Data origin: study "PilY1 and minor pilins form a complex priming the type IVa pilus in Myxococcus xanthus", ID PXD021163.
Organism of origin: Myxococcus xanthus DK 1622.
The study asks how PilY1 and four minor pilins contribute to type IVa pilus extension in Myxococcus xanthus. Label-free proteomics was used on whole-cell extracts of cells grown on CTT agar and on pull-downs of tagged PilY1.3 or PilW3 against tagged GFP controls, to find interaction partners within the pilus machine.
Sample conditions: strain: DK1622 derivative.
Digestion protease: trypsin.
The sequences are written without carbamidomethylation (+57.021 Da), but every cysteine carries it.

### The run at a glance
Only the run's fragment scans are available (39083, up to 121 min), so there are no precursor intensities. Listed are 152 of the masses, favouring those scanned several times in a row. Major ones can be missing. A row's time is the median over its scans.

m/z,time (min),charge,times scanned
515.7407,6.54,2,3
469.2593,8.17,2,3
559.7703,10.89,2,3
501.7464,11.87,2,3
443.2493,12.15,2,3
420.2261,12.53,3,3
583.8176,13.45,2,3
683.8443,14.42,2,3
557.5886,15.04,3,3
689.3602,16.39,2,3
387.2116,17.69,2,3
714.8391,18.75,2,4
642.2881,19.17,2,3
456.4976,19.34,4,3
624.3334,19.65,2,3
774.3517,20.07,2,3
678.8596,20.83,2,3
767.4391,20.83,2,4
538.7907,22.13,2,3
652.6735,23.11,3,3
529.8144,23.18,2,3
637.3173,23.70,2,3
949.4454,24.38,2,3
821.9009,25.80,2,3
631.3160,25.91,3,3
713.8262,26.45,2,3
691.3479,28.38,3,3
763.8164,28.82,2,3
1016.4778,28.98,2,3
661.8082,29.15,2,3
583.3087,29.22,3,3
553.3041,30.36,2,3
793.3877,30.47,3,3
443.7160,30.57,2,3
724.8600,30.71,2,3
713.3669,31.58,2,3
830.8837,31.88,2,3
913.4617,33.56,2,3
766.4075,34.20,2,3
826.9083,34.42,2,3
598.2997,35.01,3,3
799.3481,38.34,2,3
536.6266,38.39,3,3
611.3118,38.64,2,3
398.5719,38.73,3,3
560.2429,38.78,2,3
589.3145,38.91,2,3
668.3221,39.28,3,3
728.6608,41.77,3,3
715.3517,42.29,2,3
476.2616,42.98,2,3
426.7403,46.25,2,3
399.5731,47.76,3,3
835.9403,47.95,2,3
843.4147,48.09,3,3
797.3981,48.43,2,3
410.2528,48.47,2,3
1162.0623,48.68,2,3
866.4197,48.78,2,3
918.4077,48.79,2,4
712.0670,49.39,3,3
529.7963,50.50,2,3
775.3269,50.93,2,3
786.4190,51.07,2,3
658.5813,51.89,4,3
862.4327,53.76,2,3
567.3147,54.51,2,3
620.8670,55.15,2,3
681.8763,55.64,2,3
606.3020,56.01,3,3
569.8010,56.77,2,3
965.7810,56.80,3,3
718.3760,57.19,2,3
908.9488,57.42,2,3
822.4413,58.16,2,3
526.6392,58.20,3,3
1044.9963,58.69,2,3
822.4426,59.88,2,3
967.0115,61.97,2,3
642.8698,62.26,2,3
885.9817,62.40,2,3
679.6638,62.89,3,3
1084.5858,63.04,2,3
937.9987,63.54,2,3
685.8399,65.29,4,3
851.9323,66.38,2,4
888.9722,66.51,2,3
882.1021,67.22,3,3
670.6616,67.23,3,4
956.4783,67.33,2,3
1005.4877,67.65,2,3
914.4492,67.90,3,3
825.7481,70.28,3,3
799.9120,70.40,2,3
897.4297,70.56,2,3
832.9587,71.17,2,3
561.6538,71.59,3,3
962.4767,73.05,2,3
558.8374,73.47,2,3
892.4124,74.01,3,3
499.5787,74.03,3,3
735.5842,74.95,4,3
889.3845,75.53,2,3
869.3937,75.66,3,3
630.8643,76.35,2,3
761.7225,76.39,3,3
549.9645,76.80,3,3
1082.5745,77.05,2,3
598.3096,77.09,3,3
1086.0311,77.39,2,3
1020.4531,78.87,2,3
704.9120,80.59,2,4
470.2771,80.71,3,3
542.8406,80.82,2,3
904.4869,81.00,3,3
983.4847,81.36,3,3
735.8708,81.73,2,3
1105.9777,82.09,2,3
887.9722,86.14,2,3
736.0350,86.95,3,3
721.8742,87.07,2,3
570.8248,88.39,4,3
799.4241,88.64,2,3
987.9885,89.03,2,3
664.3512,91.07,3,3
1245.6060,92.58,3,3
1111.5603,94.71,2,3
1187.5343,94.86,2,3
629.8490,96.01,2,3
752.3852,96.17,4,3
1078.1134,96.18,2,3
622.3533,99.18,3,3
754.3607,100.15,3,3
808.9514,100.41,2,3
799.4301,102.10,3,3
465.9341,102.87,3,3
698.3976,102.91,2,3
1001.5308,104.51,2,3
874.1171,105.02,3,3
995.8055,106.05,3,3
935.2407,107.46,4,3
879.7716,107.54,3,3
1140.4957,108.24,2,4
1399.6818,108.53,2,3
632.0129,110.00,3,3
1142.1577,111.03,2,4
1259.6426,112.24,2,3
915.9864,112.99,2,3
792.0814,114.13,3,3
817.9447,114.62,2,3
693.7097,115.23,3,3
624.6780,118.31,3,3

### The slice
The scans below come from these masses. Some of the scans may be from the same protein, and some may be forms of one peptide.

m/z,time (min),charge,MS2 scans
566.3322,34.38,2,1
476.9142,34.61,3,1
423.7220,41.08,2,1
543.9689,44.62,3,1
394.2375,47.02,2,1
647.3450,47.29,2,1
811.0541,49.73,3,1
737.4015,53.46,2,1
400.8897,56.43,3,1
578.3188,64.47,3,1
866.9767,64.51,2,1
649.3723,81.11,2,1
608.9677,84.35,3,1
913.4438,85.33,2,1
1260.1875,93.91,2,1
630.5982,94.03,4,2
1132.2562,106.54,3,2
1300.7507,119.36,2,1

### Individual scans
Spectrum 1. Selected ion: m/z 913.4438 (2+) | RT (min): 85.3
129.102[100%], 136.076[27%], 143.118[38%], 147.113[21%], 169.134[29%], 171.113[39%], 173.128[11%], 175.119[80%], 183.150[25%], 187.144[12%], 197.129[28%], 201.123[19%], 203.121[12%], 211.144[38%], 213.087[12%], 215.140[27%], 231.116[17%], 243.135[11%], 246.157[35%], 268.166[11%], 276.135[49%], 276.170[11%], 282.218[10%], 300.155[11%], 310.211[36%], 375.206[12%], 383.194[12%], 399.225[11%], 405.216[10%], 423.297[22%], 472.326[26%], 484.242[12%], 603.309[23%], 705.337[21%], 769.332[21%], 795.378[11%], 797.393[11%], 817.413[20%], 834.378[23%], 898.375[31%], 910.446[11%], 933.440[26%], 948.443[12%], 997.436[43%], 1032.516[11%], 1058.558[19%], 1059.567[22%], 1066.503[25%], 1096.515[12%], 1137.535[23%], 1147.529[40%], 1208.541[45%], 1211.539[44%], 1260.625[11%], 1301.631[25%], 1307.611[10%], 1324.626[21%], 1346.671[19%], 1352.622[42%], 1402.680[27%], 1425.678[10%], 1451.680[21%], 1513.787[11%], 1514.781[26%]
Sequences that fit:
1. GLETTLDVVEGM[+15.9949]QFDR [90%]
Assignments: a2 143.118; b2 171.113; y1 175.119; b3 300.155; b4-H2O 383.194; b5-H2O 484.242; y6-CH4SO 705.337; y6 769.332; y7-CH4SO 834.378; y7 898.375; y8-CH4SO 933.440; y8 997.436; y9-CH4SO 1032.516; y9 1096.515; y10 1211.539; y11-CH4SO 1260.625; y11-NH3 1307.611; y11 1324.626; y12 1425.678

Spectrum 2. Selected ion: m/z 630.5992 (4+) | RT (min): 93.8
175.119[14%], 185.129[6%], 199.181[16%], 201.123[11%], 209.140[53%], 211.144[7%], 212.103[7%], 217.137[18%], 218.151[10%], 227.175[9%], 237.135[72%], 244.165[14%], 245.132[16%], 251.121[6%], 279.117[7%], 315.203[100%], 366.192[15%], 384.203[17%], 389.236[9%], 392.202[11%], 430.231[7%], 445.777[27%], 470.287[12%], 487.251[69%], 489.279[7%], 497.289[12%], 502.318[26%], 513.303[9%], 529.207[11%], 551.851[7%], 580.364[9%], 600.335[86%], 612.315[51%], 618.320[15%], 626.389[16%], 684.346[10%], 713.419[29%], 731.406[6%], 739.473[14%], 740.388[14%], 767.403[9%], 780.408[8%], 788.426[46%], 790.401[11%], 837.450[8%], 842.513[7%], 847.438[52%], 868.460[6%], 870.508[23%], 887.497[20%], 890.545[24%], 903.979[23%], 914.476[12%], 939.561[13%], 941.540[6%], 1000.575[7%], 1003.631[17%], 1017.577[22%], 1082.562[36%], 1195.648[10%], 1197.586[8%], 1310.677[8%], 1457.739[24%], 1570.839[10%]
Sequences that fit:
1. HVFIDPAFVRPAEVDLLIGDPAK [99%]
Assignments: int. LL-CO 199.181; y2-NH3 201.123; a2 209.140; y2 218.151; int. LL 227.175; b2 237.135; y3 315.203; b3-H2O 366.192; b3 384.203; y4 430.231; y5 487.251; b4 497.289; y6 600.335; b5 612.315; y7 713.419; b13++ 740.388; b7 780.408; b15++ 847.438; b16++ 903.979; y9 941.540
Another precursor seems to contribute: LMFMILAPTPK (2+, m/z 631.36): y2 244.165; b2 245.132; b3 392.202; y5 513.303; y6 626.389; y7 739.473; y8 870.508; y9 1017.577

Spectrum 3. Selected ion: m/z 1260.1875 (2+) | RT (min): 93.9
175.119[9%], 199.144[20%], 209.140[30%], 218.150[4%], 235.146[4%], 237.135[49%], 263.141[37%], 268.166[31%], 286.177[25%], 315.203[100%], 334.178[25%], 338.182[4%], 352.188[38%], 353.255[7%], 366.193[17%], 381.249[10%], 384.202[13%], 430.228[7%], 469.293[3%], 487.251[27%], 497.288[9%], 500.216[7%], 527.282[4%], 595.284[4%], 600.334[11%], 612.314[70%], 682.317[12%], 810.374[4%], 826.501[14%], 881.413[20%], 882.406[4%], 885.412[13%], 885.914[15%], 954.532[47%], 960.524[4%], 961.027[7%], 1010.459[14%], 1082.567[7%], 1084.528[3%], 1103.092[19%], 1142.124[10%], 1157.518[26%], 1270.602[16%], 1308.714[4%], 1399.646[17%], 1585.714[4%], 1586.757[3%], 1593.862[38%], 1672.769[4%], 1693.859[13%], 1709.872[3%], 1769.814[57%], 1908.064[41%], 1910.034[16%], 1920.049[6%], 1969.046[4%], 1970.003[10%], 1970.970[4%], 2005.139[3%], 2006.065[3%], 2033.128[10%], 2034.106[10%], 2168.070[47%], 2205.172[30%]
Same neutral mass as scan 2, at another charge and at about the same time. Recurring here: that scan's b3, b4, b5, y2, y3, y4, y5 and y6.
Sequences that fit:
1. HVFIDPAFVRPAEVDLLIGDPAK [90%]
Assignments: a2 209.140; y2 218.150; b2 237.135; y3 315.203; b3-H2O 366.193; b3 384.202; y4 430.228; a4 469.293; y5 487.251; b4 497.288; y6 600.334; b5 612.314; y8 826.501; y18++ 954.532; b17++ 960.524; b17++ isotope 961.027; b20++ 1103.092; y21++ 1142.124; b15 1693.859; y18 1908.064; b17 1920.049; a18 2005.139; y19-NH3 2006.065; b18 2033.128; b20 2205.172

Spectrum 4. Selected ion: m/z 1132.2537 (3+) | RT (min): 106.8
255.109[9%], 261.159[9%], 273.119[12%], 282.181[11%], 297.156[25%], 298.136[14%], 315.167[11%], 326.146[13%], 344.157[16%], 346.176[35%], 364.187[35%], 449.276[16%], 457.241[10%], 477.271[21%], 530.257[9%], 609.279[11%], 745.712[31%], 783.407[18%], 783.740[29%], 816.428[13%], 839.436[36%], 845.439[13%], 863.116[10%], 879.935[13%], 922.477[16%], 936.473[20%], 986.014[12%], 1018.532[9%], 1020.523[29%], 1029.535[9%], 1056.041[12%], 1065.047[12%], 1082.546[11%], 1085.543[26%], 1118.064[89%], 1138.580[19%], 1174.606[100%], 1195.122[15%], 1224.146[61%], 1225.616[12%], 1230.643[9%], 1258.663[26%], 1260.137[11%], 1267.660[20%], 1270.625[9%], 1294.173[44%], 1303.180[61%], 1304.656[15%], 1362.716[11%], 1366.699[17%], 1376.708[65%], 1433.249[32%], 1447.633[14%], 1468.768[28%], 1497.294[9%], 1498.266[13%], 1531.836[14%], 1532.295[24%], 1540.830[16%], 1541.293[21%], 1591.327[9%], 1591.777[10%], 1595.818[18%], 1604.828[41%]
Sequences that fit:
1. LSYLPGPGHYPQVERPAETAALVSAFLAGSQPA [99%]
Assignments: int. GSQ-H2O 255.109; int. FL 261.159; int. GSQ 273.119; y3-H2O 297.156; y3-NH3 298.136; y3 315.167; int. AGSQ 344.157; b3-H2O 346.176; b3 364.187; a4 449.276; b4 477.271; y6 530.257; int. PGPGHY 609.279; b9 922.477; y11-H2O 1029.535; b20++ 1082.546; b10 1085.543; b21++ 1118.064; b22++ 1174.606; b23++ 1224.146; b24++ 1267.660; b25-H2O++ 1294.173; b25++ 1303.180; b26++ 1376.708; b27++ 1433.249; b28++ 1468.768; b29++ 1497.294; b30-NH3++ 1532.295; b31-H2O++ 1595.818; b31++ 1604.828

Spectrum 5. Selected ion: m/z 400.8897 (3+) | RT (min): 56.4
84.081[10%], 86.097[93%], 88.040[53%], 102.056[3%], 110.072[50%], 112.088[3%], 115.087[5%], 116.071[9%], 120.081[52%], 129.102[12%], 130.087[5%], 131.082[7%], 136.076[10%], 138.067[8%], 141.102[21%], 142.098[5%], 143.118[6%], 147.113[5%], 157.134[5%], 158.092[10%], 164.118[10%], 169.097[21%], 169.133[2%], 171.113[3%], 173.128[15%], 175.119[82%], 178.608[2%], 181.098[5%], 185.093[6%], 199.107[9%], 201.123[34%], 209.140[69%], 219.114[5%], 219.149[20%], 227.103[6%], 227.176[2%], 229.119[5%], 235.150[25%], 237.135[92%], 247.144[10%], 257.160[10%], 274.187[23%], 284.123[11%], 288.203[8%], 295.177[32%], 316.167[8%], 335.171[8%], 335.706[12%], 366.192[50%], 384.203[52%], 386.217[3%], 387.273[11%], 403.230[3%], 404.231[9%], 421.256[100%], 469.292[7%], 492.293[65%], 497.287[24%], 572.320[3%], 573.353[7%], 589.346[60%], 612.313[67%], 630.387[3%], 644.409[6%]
Relative to scan 3, this peptide measures about 1318.71 Da lighter. The peaks in common include scan 3's b2, b3, b4 and b5. Shifted by that mass, divided by the ion's charge: scan 3's y18 to 589.346 (y5 here), y18++ to 295.177 (y5++ here).
Sequences that fit:
1. HVFIDPAFVR [99%]
Assignments: imm. L/I 86.097; imm. D 88.040; imm. H 110.072; imm. R-NH3 112.088; imm. F 120.081; int. PA-CO 141.102; y1-NH3 158.092; int. PA 169.097; y1 175.119; int. ID-CO 201.123; a2 209.140; int. AF 219.114; int. VF-CO 219.149; int. ID 229.119; b2 237.135; int. VF 247.144; y2-NH3 257.160; y2 274.187; int. DPA 284.123; y5++ 295.177; int. PAF 316.167; b3-H2O 366.192; b3 384.203; y3-NH3 404.231; y3 421.256; a4 469.292; y4 492.293; b4 497.287; y5-NH3 572.320; y5 589.346; b5 612.313

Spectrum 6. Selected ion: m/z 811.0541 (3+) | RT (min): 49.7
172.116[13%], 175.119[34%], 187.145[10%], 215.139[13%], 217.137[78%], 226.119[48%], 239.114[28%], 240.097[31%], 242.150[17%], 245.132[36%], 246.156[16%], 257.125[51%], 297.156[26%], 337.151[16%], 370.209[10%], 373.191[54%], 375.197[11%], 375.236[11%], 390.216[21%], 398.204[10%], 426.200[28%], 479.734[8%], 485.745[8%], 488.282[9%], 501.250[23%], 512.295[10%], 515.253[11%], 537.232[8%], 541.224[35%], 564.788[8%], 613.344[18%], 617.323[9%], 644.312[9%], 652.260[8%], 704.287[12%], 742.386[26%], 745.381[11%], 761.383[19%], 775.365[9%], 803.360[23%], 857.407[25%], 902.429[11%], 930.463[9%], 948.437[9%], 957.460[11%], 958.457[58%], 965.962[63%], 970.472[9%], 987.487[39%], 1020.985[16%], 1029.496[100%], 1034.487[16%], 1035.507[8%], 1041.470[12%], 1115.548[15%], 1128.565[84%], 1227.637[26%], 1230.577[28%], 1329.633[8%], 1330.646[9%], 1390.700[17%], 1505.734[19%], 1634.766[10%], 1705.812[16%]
Sequences that fit:
1. MLQQPQAEDYVVATN[+0.9840]ETHTVR [99%]
Assignments: y1 175.119; a2 217.137; int. QP 226.119; int. TH 239.114; int. LQ 242.150; b2 245.132; int. QQ 257.125; int. PQA 297.156; int. LQQ 370.209; b3 373.191; y3 375.236; int. PQAE 426.200; y8++ 479.734; b4 501.250; y4 512.295; y9++ 515.253; int. PQAED 541.224; y10++ 564.788; y5 613.344; int. PQAEDY 704.287; y6 742.386; y7 857.407; y8 958.457; y17++ 965.962; y18-H2O++ 1020.985; y9 1029.496; b9 1041.470; y10 1128.565; y11 1227.637; y12 1390.700; y13 1505.734; y14 1634.766; y15 1705.812

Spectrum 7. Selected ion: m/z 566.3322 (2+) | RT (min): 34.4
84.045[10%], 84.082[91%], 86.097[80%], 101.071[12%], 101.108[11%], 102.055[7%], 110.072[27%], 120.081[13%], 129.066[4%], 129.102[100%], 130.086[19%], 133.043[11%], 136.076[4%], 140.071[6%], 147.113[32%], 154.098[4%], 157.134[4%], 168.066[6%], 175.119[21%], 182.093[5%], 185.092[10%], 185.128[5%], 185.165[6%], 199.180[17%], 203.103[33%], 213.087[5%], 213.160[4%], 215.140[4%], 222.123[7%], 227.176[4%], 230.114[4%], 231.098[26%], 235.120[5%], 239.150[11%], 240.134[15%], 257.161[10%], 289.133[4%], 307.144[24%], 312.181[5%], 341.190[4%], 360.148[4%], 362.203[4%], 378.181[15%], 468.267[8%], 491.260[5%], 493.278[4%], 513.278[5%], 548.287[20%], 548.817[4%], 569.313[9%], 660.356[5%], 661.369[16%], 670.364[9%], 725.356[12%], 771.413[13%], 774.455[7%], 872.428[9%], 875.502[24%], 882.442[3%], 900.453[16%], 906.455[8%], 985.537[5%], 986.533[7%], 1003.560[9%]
Sequences that fit:
1. KQTILGLACK [99%]
Assignments: imm. Q-NH3 84.045; imm. K-NH3 84.082; imm. L/I 86.097; imm. Q 101.071; a1 101.108; y1-H2O 129.102; y1-NH3 130.086; imm. C(cam) 133.043; y1 147.113; b2-H2O 239.150; b2-NH3 240.134; b2 257.161; y2-H2O 289.133; y2 307.144; y3 378.181; y4 491.260; b9++ 493.278; y5 548.287; y6 661.369; y7 774.455; y8 875.502; y9-NH3 986.533; y9 1003.560

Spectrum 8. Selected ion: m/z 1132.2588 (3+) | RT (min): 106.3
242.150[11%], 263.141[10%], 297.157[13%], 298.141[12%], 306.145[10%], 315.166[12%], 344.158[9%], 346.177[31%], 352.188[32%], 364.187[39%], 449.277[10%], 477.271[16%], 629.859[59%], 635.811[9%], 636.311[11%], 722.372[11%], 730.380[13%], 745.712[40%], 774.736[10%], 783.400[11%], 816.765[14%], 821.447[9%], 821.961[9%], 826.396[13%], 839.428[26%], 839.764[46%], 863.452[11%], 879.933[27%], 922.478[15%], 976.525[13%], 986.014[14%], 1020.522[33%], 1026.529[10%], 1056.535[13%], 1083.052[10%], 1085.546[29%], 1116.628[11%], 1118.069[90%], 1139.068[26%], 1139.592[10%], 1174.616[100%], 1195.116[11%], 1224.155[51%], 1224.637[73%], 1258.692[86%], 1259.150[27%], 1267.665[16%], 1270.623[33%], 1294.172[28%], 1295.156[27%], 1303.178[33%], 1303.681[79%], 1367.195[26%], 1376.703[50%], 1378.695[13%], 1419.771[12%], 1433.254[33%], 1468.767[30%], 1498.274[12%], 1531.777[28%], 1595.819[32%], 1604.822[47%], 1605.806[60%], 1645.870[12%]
The same precursor as scan 4. The peaks in common include that scan's b23++, b24++, b25++, b26++, b27++, b28++, b31++ and y3.
Sequences that fit:
1. LSYLPGPGHYPQVERPAETAALVSAFLAGSQPA [90%]
Assignments: int. LAG 242.150; y3-H2O 297.157; y3-NH3 298.141; int. SAF 306.145; y3 315.166; int. AGSQ 344.158; b3-H2O 346.177; b3 364.187; a4 449.277; b4 477.271; b15-NH3++ 839.428; b9 922.478; b10 1085.546; b21++ 1118.069; b22++ 1174.616; b23++ 1224.155; b24-NH3++ 1259.150; b24++ 1267.665; b25-H2O++ 1294.172; b25++ 1303.178; b25++ isotope 1303.681; b26++ 1376.703; b27++ 1433.254; b28++ 1468.767; b30-H2O++ 1531.777; b31-H2O++ 1595.819; b31++ 1604.822

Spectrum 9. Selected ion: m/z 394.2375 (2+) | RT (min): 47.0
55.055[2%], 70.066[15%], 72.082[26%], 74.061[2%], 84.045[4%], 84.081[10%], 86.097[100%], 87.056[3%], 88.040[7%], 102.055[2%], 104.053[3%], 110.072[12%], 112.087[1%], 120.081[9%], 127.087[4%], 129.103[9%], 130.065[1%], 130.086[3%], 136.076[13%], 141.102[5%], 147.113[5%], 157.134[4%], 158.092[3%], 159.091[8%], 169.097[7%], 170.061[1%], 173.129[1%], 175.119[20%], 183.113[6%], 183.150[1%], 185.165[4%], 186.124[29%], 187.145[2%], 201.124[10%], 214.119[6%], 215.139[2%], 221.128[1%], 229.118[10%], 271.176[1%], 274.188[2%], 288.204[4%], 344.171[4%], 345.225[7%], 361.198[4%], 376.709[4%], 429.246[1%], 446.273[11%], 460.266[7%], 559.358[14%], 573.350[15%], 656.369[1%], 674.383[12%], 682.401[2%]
Sequences that fit:
1. LDLTGLR [99%]
Assignments: imm. T 74.061; imm. L/I 86.097; imm. D 88.040; imm. R-NH3 112.087; y1-NH3 158.092; y1 175.119; int. LT-CO 187.145; a2 201.124; int. LT 215.139; b2 229.118; y2-NH3 271.176; y2 288.204; y3 345.225; y4-NH3 429.246; y4 446.273; y5 559.358; y6-H2O 656.369; y6 674.383

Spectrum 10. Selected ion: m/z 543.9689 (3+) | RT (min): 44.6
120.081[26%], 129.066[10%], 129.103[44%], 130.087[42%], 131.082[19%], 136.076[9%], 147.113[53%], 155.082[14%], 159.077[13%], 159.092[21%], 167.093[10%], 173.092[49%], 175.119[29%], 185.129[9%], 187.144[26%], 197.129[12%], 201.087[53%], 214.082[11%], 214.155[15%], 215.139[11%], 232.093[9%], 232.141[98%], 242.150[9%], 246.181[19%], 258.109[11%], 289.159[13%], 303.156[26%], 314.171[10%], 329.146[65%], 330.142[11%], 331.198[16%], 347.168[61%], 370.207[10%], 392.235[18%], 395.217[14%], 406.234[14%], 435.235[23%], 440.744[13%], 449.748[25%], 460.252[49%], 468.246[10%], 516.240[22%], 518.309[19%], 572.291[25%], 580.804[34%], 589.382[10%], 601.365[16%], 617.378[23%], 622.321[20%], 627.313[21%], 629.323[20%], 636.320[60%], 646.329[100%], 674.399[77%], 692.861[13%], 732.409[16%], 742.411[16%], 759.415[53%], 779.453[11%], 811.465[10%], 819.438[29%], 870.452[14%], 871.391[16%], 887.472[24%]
Sequences that fit:
1. RFTLVGHSMGGQLVK [99%]
Assignments: imm. F 120.081; y1-H2O 129.103; y1-NH3 130.087; y1 147.113; y2 246.181; b7++ 406.234; b8-H2O++ 440.744; b8++ 449.748; b4 518.309; b11++ 572.291; a5 589.382; y6 601.365; b5 617.378; b12-H2O++ 627.313; b12++ 636.320; b6 674.399; b13++ 692.861; y7 732.409; b7 811.465; y8 819.438
Another precursor seems to contribute: AEQIWLDGR (2+, m/z 544.28): y1 175.119; b2 201.087; y2 232.141; b3 329.146; y3 347.168; y4 460.252; y5 646.329; y6 759.415; y7 887.472

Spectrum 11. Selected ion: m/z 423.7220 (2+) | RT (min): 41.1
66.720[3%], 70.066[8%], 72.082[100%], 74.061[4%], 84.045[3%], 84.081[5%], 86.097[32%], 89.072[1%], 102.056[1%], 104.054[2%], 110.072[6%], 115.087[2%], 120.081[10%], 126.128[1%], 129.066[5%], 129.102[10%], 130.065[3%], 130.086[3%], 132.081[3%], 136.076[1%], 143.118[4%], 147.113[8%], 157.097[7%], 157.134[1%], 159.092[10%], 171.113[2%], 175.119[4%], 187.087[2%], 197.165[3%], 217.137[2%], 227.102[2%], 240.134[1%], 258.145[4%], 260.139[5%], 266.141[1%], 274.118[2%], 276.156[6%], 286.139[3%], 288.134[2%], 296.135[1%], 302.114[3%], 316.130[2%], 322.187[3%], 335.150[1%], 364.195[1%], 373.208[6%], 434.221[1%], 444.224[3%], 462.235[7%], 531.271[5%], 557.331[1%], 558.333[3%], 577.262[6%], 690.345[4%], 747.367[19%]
Sequences that fit:
1. VGLDWEK [99%]
Assignments: imm. V 72.082; imm. E-H2O 84.045; imm. K-NH3 84.081; imm. L/I 86.097; imm. E 102.056; a2 129.102; y1-NH3 130.086; int. GL-CO 143.118; y1 147.113; b2 157.097; imm. W 159.092; int. GL 171.113; y2-H2O 258.145; int. DW-CO 274.118; y2 276.156; int. GLD 286.139; int. WE-CO 288.134; int. DW 302.114; int. WE 316.130; y3-H2O 444.224; y3 462.235; y4 577.262; y5 690.345; y6 747.367

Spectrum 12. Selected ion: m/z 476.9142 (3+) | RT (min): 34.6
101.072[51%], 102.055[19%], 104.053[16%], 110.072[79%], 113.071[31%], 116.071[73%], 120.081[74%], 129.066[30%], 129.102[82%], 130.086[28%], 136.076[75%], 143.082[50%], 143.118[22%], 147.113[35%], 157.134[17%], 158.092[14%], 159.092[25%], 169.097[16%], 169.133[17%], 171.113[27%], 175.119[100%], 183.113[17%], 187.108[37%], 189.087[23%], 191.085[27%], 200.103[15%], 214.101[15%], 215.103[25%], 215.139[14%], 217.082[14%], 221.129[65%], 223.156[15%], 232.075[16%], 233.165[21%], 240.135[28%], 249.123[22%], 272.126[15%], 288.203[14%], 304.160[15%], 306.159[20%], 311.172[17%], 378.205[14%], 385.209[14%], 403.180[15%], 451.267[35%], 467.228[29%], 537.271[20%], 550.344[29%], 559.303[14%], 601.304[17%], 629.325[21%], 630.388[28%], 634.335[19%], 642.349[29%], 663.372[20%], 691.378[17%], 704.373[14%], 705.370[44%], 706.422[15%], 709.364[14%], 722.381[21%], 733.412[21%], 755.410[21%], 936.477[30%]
Sequences that fit: no reliable match

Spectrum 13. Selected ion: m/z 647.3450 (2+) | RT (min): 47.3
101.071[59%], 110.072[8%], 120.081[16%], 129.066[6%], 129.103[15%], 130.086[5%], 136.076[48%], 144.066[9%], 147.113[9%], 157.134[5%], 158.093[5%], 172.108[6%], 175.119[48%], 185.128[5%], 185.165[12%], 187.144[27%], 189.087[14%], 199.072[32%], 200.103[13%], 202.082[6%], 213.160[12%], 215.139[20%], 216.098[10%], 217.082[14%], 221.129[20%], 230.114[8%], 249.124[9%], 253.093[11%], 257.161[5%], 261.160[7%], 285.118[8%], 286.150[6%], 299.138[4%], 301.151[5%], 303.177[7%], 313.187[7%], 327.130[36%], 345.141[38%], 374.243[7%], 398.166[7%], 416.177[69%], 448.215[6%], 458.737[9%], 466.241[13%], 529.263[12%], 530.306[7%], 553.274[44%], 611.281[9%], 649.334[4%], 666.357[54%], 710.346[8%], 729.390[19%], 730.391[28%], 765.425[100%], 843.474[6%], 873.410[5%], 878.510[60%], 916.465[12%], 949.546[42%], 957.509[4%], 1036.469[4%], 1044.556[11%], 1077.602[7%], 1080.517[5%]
Sequences that fit:
1. DTQAIVLSYQR [99%]
Assignments: imm. Q 101.071; imm. Y 136.076; int. AI-CO 157.134; y1-NH3 158.093; int. QA-CO 172.108; y1 175.119; int. AI 185.128; int. IV-CO 185.165; a2 189.087; b2-H2O 199.072; int. QA 200.103; int. IV 213.160; b2 217.082; int. TQ 230.114; y2-NH3 286.150; int. TQA 301.151; y2 303.177; int. QAI 313.187; b3-H2O 327.130; b3 345.141; b4-H2O 398.166; b4 416.177; y3 466.241; b5 529.263; y9-H2O++ 530.306; y4 553.274; y5-NH3 649.334; y5 666.357; y6 765.425; y7 878.510; y8 949.546; y9 1077.602

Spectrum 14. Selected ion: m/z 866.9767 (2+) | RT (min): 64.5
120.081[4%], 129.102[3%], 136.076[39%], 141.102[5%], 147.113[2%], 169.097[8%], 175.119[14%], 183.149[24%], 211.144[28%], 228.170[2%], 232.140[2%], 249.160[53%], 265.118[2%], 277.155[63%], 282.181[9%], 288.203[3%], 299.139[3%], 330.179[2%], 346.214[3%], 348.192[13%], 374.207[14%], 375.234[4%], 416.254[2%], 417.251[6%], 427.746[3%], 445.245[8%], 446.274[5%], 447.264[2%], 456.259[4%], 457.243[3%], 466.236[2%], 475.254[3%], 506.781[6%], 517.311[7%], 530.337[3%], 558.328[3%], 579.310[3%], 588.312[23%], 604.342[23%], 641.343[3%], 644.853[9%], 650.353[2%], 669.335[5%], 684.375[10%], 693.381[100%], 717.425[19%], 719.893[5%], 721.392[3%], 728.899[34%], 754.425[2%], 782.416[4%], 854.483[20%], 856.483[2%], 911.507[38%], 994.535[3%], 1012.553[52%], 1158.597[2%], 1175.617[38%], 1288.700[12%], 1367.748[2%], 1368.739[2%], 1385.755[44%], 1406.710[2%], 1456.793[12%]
Sequences that fit:
1. YLAPLYTGHLSAASLR [99%]
Assignments: imm. Y 136.076; int. AP-CO 141.102; int. AP 169.097; y1 175.119; int. PL-CO 183.149; int. PL 211.144; a2 249.160; int. YT 265.118; b2 277.155; int. LAP 282.181; y2 288.203; b3-H2O 330.179; b3 348.192; int. PLY 374.207; y3 375.234; a4 417.251; y8++ 427.746; b4 445.245; y4 446.274; y9++ 456.259; int. PLYT 475.254; y10++ 506.781; y5 517.311; a5 530.337; b5 558.328; y11-H2O++ 579.310; y11++ 588.312; y6 604.342; y12++ 644.853; int. PLYTGH 669.335; y13-H2O++ 684.375; y13++ 693.381; y7 717.425; y14-H2O++ 719.893; b6 721.392; y14++ 728.899; y8 854.483; y9 911.507; y10-H2O 994.535; y10 1012.553; y11-NH3 1158.597; y11 1175.617; y12 1288.700; y13-H2O 1367.748; y13-NH3 1368.739; y13 1385.755; y14 1456.793

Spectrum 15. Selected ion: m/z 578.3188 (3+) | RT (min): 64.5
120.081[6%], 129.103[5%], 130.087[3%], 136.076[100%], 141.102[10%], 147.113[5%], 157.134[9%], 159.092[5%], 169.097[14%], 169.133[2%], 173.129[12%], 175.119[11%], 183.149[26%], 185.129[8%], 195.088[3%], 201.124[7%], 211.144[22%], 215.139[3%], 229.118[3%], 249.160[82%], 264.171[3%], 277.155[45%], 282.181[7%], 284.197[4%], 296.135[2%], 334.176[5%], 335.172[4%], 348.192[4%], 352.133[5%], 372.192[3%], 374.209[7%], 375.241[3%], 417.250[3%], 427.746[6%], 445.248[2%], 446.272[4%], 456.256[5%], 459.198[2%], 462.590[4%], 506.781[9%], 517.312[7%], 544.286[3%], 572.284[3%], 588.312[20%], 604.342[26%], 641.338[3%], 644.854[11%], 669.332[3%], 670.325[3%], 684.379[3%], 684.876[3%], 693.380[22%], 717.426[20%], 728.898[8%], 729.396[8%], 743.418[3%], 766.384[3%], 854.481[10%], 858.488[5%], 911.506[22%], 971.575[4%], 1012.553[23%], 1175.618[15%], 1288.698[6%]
The same neutral mass as scan 14, in a different charge state and at about the same time. Recurring here: that scan's y10, y10++, y11, y11++, y12, y12++, y13++ and y14++.
Sequences that fit:
1. YLAPLYTGHLSAASLR [99%]
Assignments: imm. Y 136.076; int. AP-CO 141.102; int. LA-CO 157.134; int. AP 169.097; int. LS-CO 173.129; y1 175.119; int. PL-CO 183.149; int. LA 185.129; int. GH 195.088; int. LS 201.124; int. PL 211.144; a2 249.160; b2 277.155; int. LAP 282.181; int. TGH 296.135; b3 348.192; int. PLY 374.209; a4 417.250; y8++ 427.746; b4 445.248; y4 446.272; y9++ 456.256; int. YTGH 459.198; y13+++ 462.590; y10++ 506.781; y5 517.312; y11++ 588.312; y6 604.342; y12++ 644.854; int. PLYTGH 669.332; y13-H2O++ 684.379; y13-H2O++ isotope 684.876; y13++ 693.380; y7 717.426; y14++ 728.898; y14++ isotope 729.396; y8 854.481; y9 911.506; y10 1012.553; y11 1175.618; y12 1288.698

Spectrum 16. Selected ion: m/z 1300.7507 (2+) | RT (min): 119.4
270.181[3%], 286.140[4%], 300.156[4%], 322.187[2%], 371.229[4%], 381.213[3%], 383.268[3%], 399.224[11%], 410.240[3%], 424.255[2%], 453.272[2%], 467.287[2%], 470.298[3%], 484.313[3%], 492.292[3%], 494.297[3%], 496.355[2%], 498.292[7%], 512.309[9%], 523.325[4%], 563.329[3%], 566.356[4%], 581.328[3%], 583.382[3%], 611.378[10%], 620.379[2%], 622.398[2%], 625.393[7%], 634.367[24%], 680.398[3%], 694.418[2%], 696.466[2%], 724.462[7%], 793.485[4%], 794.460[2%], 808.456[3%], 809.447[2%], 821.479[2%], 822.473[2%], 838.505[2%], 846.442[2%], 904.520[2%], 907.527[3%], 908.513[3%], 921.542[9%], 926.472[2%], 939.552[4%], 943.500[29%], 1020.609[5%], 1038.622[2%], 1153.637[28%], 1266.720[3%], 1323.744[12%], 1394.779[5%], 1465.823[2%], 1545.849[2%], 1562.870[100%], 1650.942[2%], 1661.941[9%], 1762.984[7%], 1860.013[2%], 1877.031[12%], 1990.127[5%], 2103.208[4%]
Sequences that fit:
1. VEGLVLLNTVPAAGLPLPPDAAGLFR [99%]
Assignments: int. GLV 270.181; b3 286.140; int. EGL 300.156; y2 322.187; a4 371.229; b4-H2O 381.213; int. GLVL 383.268; b4 399.224; int. PAAGL 410.240; a5 470.298; y4 492.292; b5 498.292; y5 563.329; a6 583.382; b6 611.378; y6 634.367; a7 696.466; b7 724.462; b8-NH3 821.479; y17-H2O++ 822.473; b8 838.505; y8 846.442; b9-H2O 921.542; y9-NH3 926.472; b9 939.552; y9 943.500; b10-H2O 1020.609; b10 1038.622; y11 1153.637; y12 1266.720; y13 1323.744; y14 1394.779; y15 1465.823; y16-NH3 1545.849; y16 1562.870; y17 1661.941; y18 1762.984; y19-NH3 1860.013; y19 1877.031; y20 1990.127; y21 2103.208

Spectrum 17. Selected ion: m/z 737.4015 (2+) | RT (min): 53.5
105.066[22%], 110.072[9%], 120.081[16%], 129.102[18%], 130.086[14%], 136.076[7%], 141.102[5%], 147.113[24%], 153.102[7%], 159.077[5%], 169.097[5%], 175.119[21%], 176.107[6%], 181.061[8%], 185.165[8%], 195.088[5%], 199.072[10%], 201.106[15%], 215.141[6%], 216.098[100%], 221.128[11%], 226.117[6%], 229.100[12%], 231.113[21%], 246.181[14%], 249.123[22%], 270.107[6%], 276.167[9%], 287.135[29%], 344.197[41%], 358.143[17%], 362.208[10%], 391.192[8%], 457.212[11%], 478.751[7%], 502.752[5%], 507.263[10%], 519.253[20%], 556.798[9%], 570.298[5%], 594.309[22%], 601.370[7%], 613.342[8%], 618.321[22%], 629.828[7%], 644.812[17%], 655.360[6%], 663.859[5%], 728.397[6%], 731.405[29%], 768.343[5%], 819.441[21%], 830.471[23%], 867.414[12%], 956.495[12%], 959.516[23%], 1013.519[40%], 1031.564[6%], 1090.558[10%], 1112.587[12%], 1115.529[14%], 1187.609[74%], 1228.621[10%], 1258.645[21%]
Compared with scan 10, this peptide measures about 156.10 Da lighter. The peaks in common include scan 10's y1, y2, y6 and y8. Shifted by that mass: that scan's b4 to 362.208 (b3 here), b7 to 655.360 (b6 here).
Sequences that fit:
1. FTLVGHSMGGQLVK [99%]
Assignments: imm. H 110.072; imm. F 120.081; y1-H2O 129.102; y1-NH3 130.086; y1 147.113; a2 221.128; b2-H2O 231.113; y2 246.181; b2 249.123; b3-H2O 344.197; b3 362.208; y9++ 478.751; y10++ 507.263; y11++ 556.798; y6 601.370; y12++ 613.342; b6 655.360; y13++ 663.859; prec-H2O++ 728.397; y8 819.441; y9 956.495; y10 1013.519; y11 1112.587; b11 1115.529; b12 1228.621
Another precursor seems to contribute: SQAPMEVLVQTDR (2+, m/z 737.37): y1 175.119; b2 216.098; b3 287.135; y3 391.192; y4 519.253; y5 618.321; y6 731.405; y7 830.471; y8 959.516; y9 1090.558; y10 1187.609; y11 1258.645

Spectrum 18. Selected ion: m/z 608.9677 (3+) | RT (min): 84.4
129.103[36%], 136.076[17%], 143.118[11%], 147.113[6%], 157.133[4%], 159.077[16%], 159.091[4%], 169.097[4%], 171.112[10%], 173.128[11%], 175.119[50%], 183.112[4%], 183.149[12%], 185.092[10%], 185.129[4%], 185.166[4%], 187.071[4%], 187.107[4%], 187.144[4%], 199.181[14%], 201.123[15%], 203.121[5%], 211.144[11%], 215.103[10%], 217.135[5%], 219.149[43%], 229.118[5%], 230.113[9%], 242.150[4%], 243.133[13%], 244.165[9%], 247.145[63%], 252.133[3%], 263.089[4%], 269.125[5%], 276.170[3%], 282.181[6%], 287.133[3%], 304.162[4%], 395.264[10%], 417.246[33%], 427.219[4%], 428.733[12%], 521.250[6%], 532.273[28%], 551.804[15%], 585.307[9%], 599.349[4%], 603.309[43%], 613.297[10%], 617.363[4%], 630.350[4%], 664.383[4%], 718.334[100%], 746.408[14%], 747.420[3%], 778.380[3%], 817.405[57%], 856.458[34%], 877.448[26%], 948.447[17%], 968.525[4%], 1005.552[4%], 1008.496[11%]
Sequences that fit:
1. FKELVEMMVDADLER [98%]
Assignments: int. DA-CO 159.077; y1 175.119; int. DA 187.071; int. VD-CO 187.107; int. VE-CO 201.123; int. VD 215.103; int. VE 229.118; int. EL 243.133; int. MM 263.089; b2 276.170; y2-NH3 287.133; y2 304.162; y3 417.246; y4 532.273; b5-H2O 599.349; y5 603.309; b5 617.363; y6 718.334; b6 746.408; y7 817.405; b7 877.448; y8 948.447; b8 1008.496

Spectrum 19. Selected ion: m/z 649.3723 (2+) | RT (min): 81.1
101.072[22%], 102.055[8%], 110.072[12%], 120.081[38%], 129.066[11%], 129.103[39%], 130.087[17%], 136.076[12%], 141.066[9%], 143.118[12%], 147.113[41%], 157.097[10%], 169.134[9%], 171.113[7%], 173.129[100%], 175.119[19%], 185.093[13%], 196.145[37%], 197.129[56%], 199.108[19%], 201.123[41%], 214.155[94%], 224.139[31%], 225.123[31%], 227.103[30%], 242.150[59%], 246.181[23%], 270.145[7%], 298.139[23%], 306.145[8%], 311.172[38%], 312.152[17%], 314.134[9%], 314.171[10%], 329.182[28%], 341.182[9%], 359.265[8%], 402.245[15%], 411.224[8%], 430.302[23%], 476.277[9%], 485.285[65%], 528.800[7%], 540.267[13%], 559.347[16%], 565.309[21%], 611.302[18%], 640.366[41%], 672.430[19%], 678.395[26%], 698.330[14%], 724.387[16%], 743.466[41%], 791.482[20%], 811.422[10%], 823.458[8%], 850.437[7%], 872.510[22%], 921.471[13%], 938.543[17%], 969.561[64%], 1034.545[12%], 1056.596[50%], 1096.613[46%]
Sequences that fit:
1. QLSPEALEALVK [99%]
Assignments: a1 101.072; imm. E 102.055; y1-H2O 129.103; y1-NH3 130.087; y1 147.113; int. SP-CO 157.097; int. LS-CO 173.129; int. SP 185.093; int. PE-CO 199.108; int. LS 201.123; a2 214.155; b2-H2O 224.139; b2-NH3 225.123; int. PE 227.103; b2 242.150; y2 246.181; int. PEA 298.139; b3-H2O 311.172; b3-NH3 312.152; int. SPE 314.134; int. EAL 314.171; b3 329.182; y3 359.265; int. PEAL 411.224; y4 430.302; y9-H2O++ 476.277; y9++ 485.285; y10++ 528.800; int. PEALE 540.267; y5 559.347; int. PEALEA 611.302; prec-H2O++ 640.366; y6 672.430; y7 743.466; b8-H2O 850.437; y8 872.510; b9-H2O 921.471; y9 969.561; b10-H2O 1034.545; y10 1056.596

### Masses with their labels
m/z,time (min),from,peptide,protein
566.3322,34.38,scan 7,KQTILGLACK,"Hydrolase, alpha/beta fold family (Q1DFY2)"
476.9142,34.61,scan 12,not assigned,-
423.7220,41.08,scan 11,VGLDWEK,gmd
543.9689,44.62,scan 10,RFTLVGHSMGGQLVK,"Hydrolase, alpha/beta fold family (Q1DFY2)"
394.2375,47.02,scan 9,LDLTGLR,"Hydrolase, alpha/beta fold family (Q1DFY2)"
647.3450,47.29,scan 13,DTQAIVLSYQR,"Acetyltransferase, GNAT family (Q1D035)"
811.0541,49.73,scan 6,MLQQPQAEDYVVATN[+0.9840]ETHTVR,gmd
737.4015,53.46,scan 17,FTLVGHSMGGQLVK,"Hydrolase, alpha/beta fold family (Q1DFY2)"
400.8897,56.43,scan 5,HVFIDPAFVR,gmd
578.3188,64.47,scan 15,YLAPLYTGHLSAASLR,"Acetyltransferase, GNAT family (Q1D035)"
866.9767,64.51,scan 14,YLAPLYTGHLSAASLR,"Acetyltransferase, GNAT family (Q1D035)"
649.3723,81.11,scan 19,QLSPEALEALVK,"Hydrolase, alpha/beta fold family (Q1DFY2)"
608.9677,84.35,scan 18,FKELVEMMVDADLER,gmd
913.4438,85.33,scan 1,GLETTLDVVEGM[+15.9949]QFDR,groEL2 (or a close relative)
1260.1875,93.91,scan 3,HVFIDPAFVRPAEVDLLIGDPAK,gmd
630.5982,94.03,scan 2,HVFIDPAFVRPAEVDLLIGDPAK,gmd
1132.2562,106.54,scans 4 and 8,LSYLPGPGHYPQVERPAETAALVSAFLAGSQPA,"Hydrolase, alpha/beta fold family (Q1DFY2)"
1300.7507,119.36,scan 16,VEGLVLLNTVPAAGLPLPPDAAGLFR,"Hydrolase, alpha/beta fold family (Q1DFY2)"

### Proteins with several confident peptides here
- Scans 2, 3, 5, 6, 11 and 18: 5 peptides of GDP-mannose 4,6-dehydratase (gmd, Q1D1J6). These scans cover residues 232-252, 262-291 and 304-318 of its 324 residues.
- Scans 4, 7, 8, 9, 10, 16, 17 and 19: 7 peptides of Hydrolase, alpha/beta fold family (MXAN_0158, Q1DFY2). These scans cover residues 44-50, 89-103, 113-138, 147-168 and 229-261 of its 261 residues.
- Scans 13, 14 and 15: 2 peptides of Acetyltransferase, GNAT family (MXAN_5851, Q1D035). These scans cover residues 169-179 and 357-372 of its 402 residues.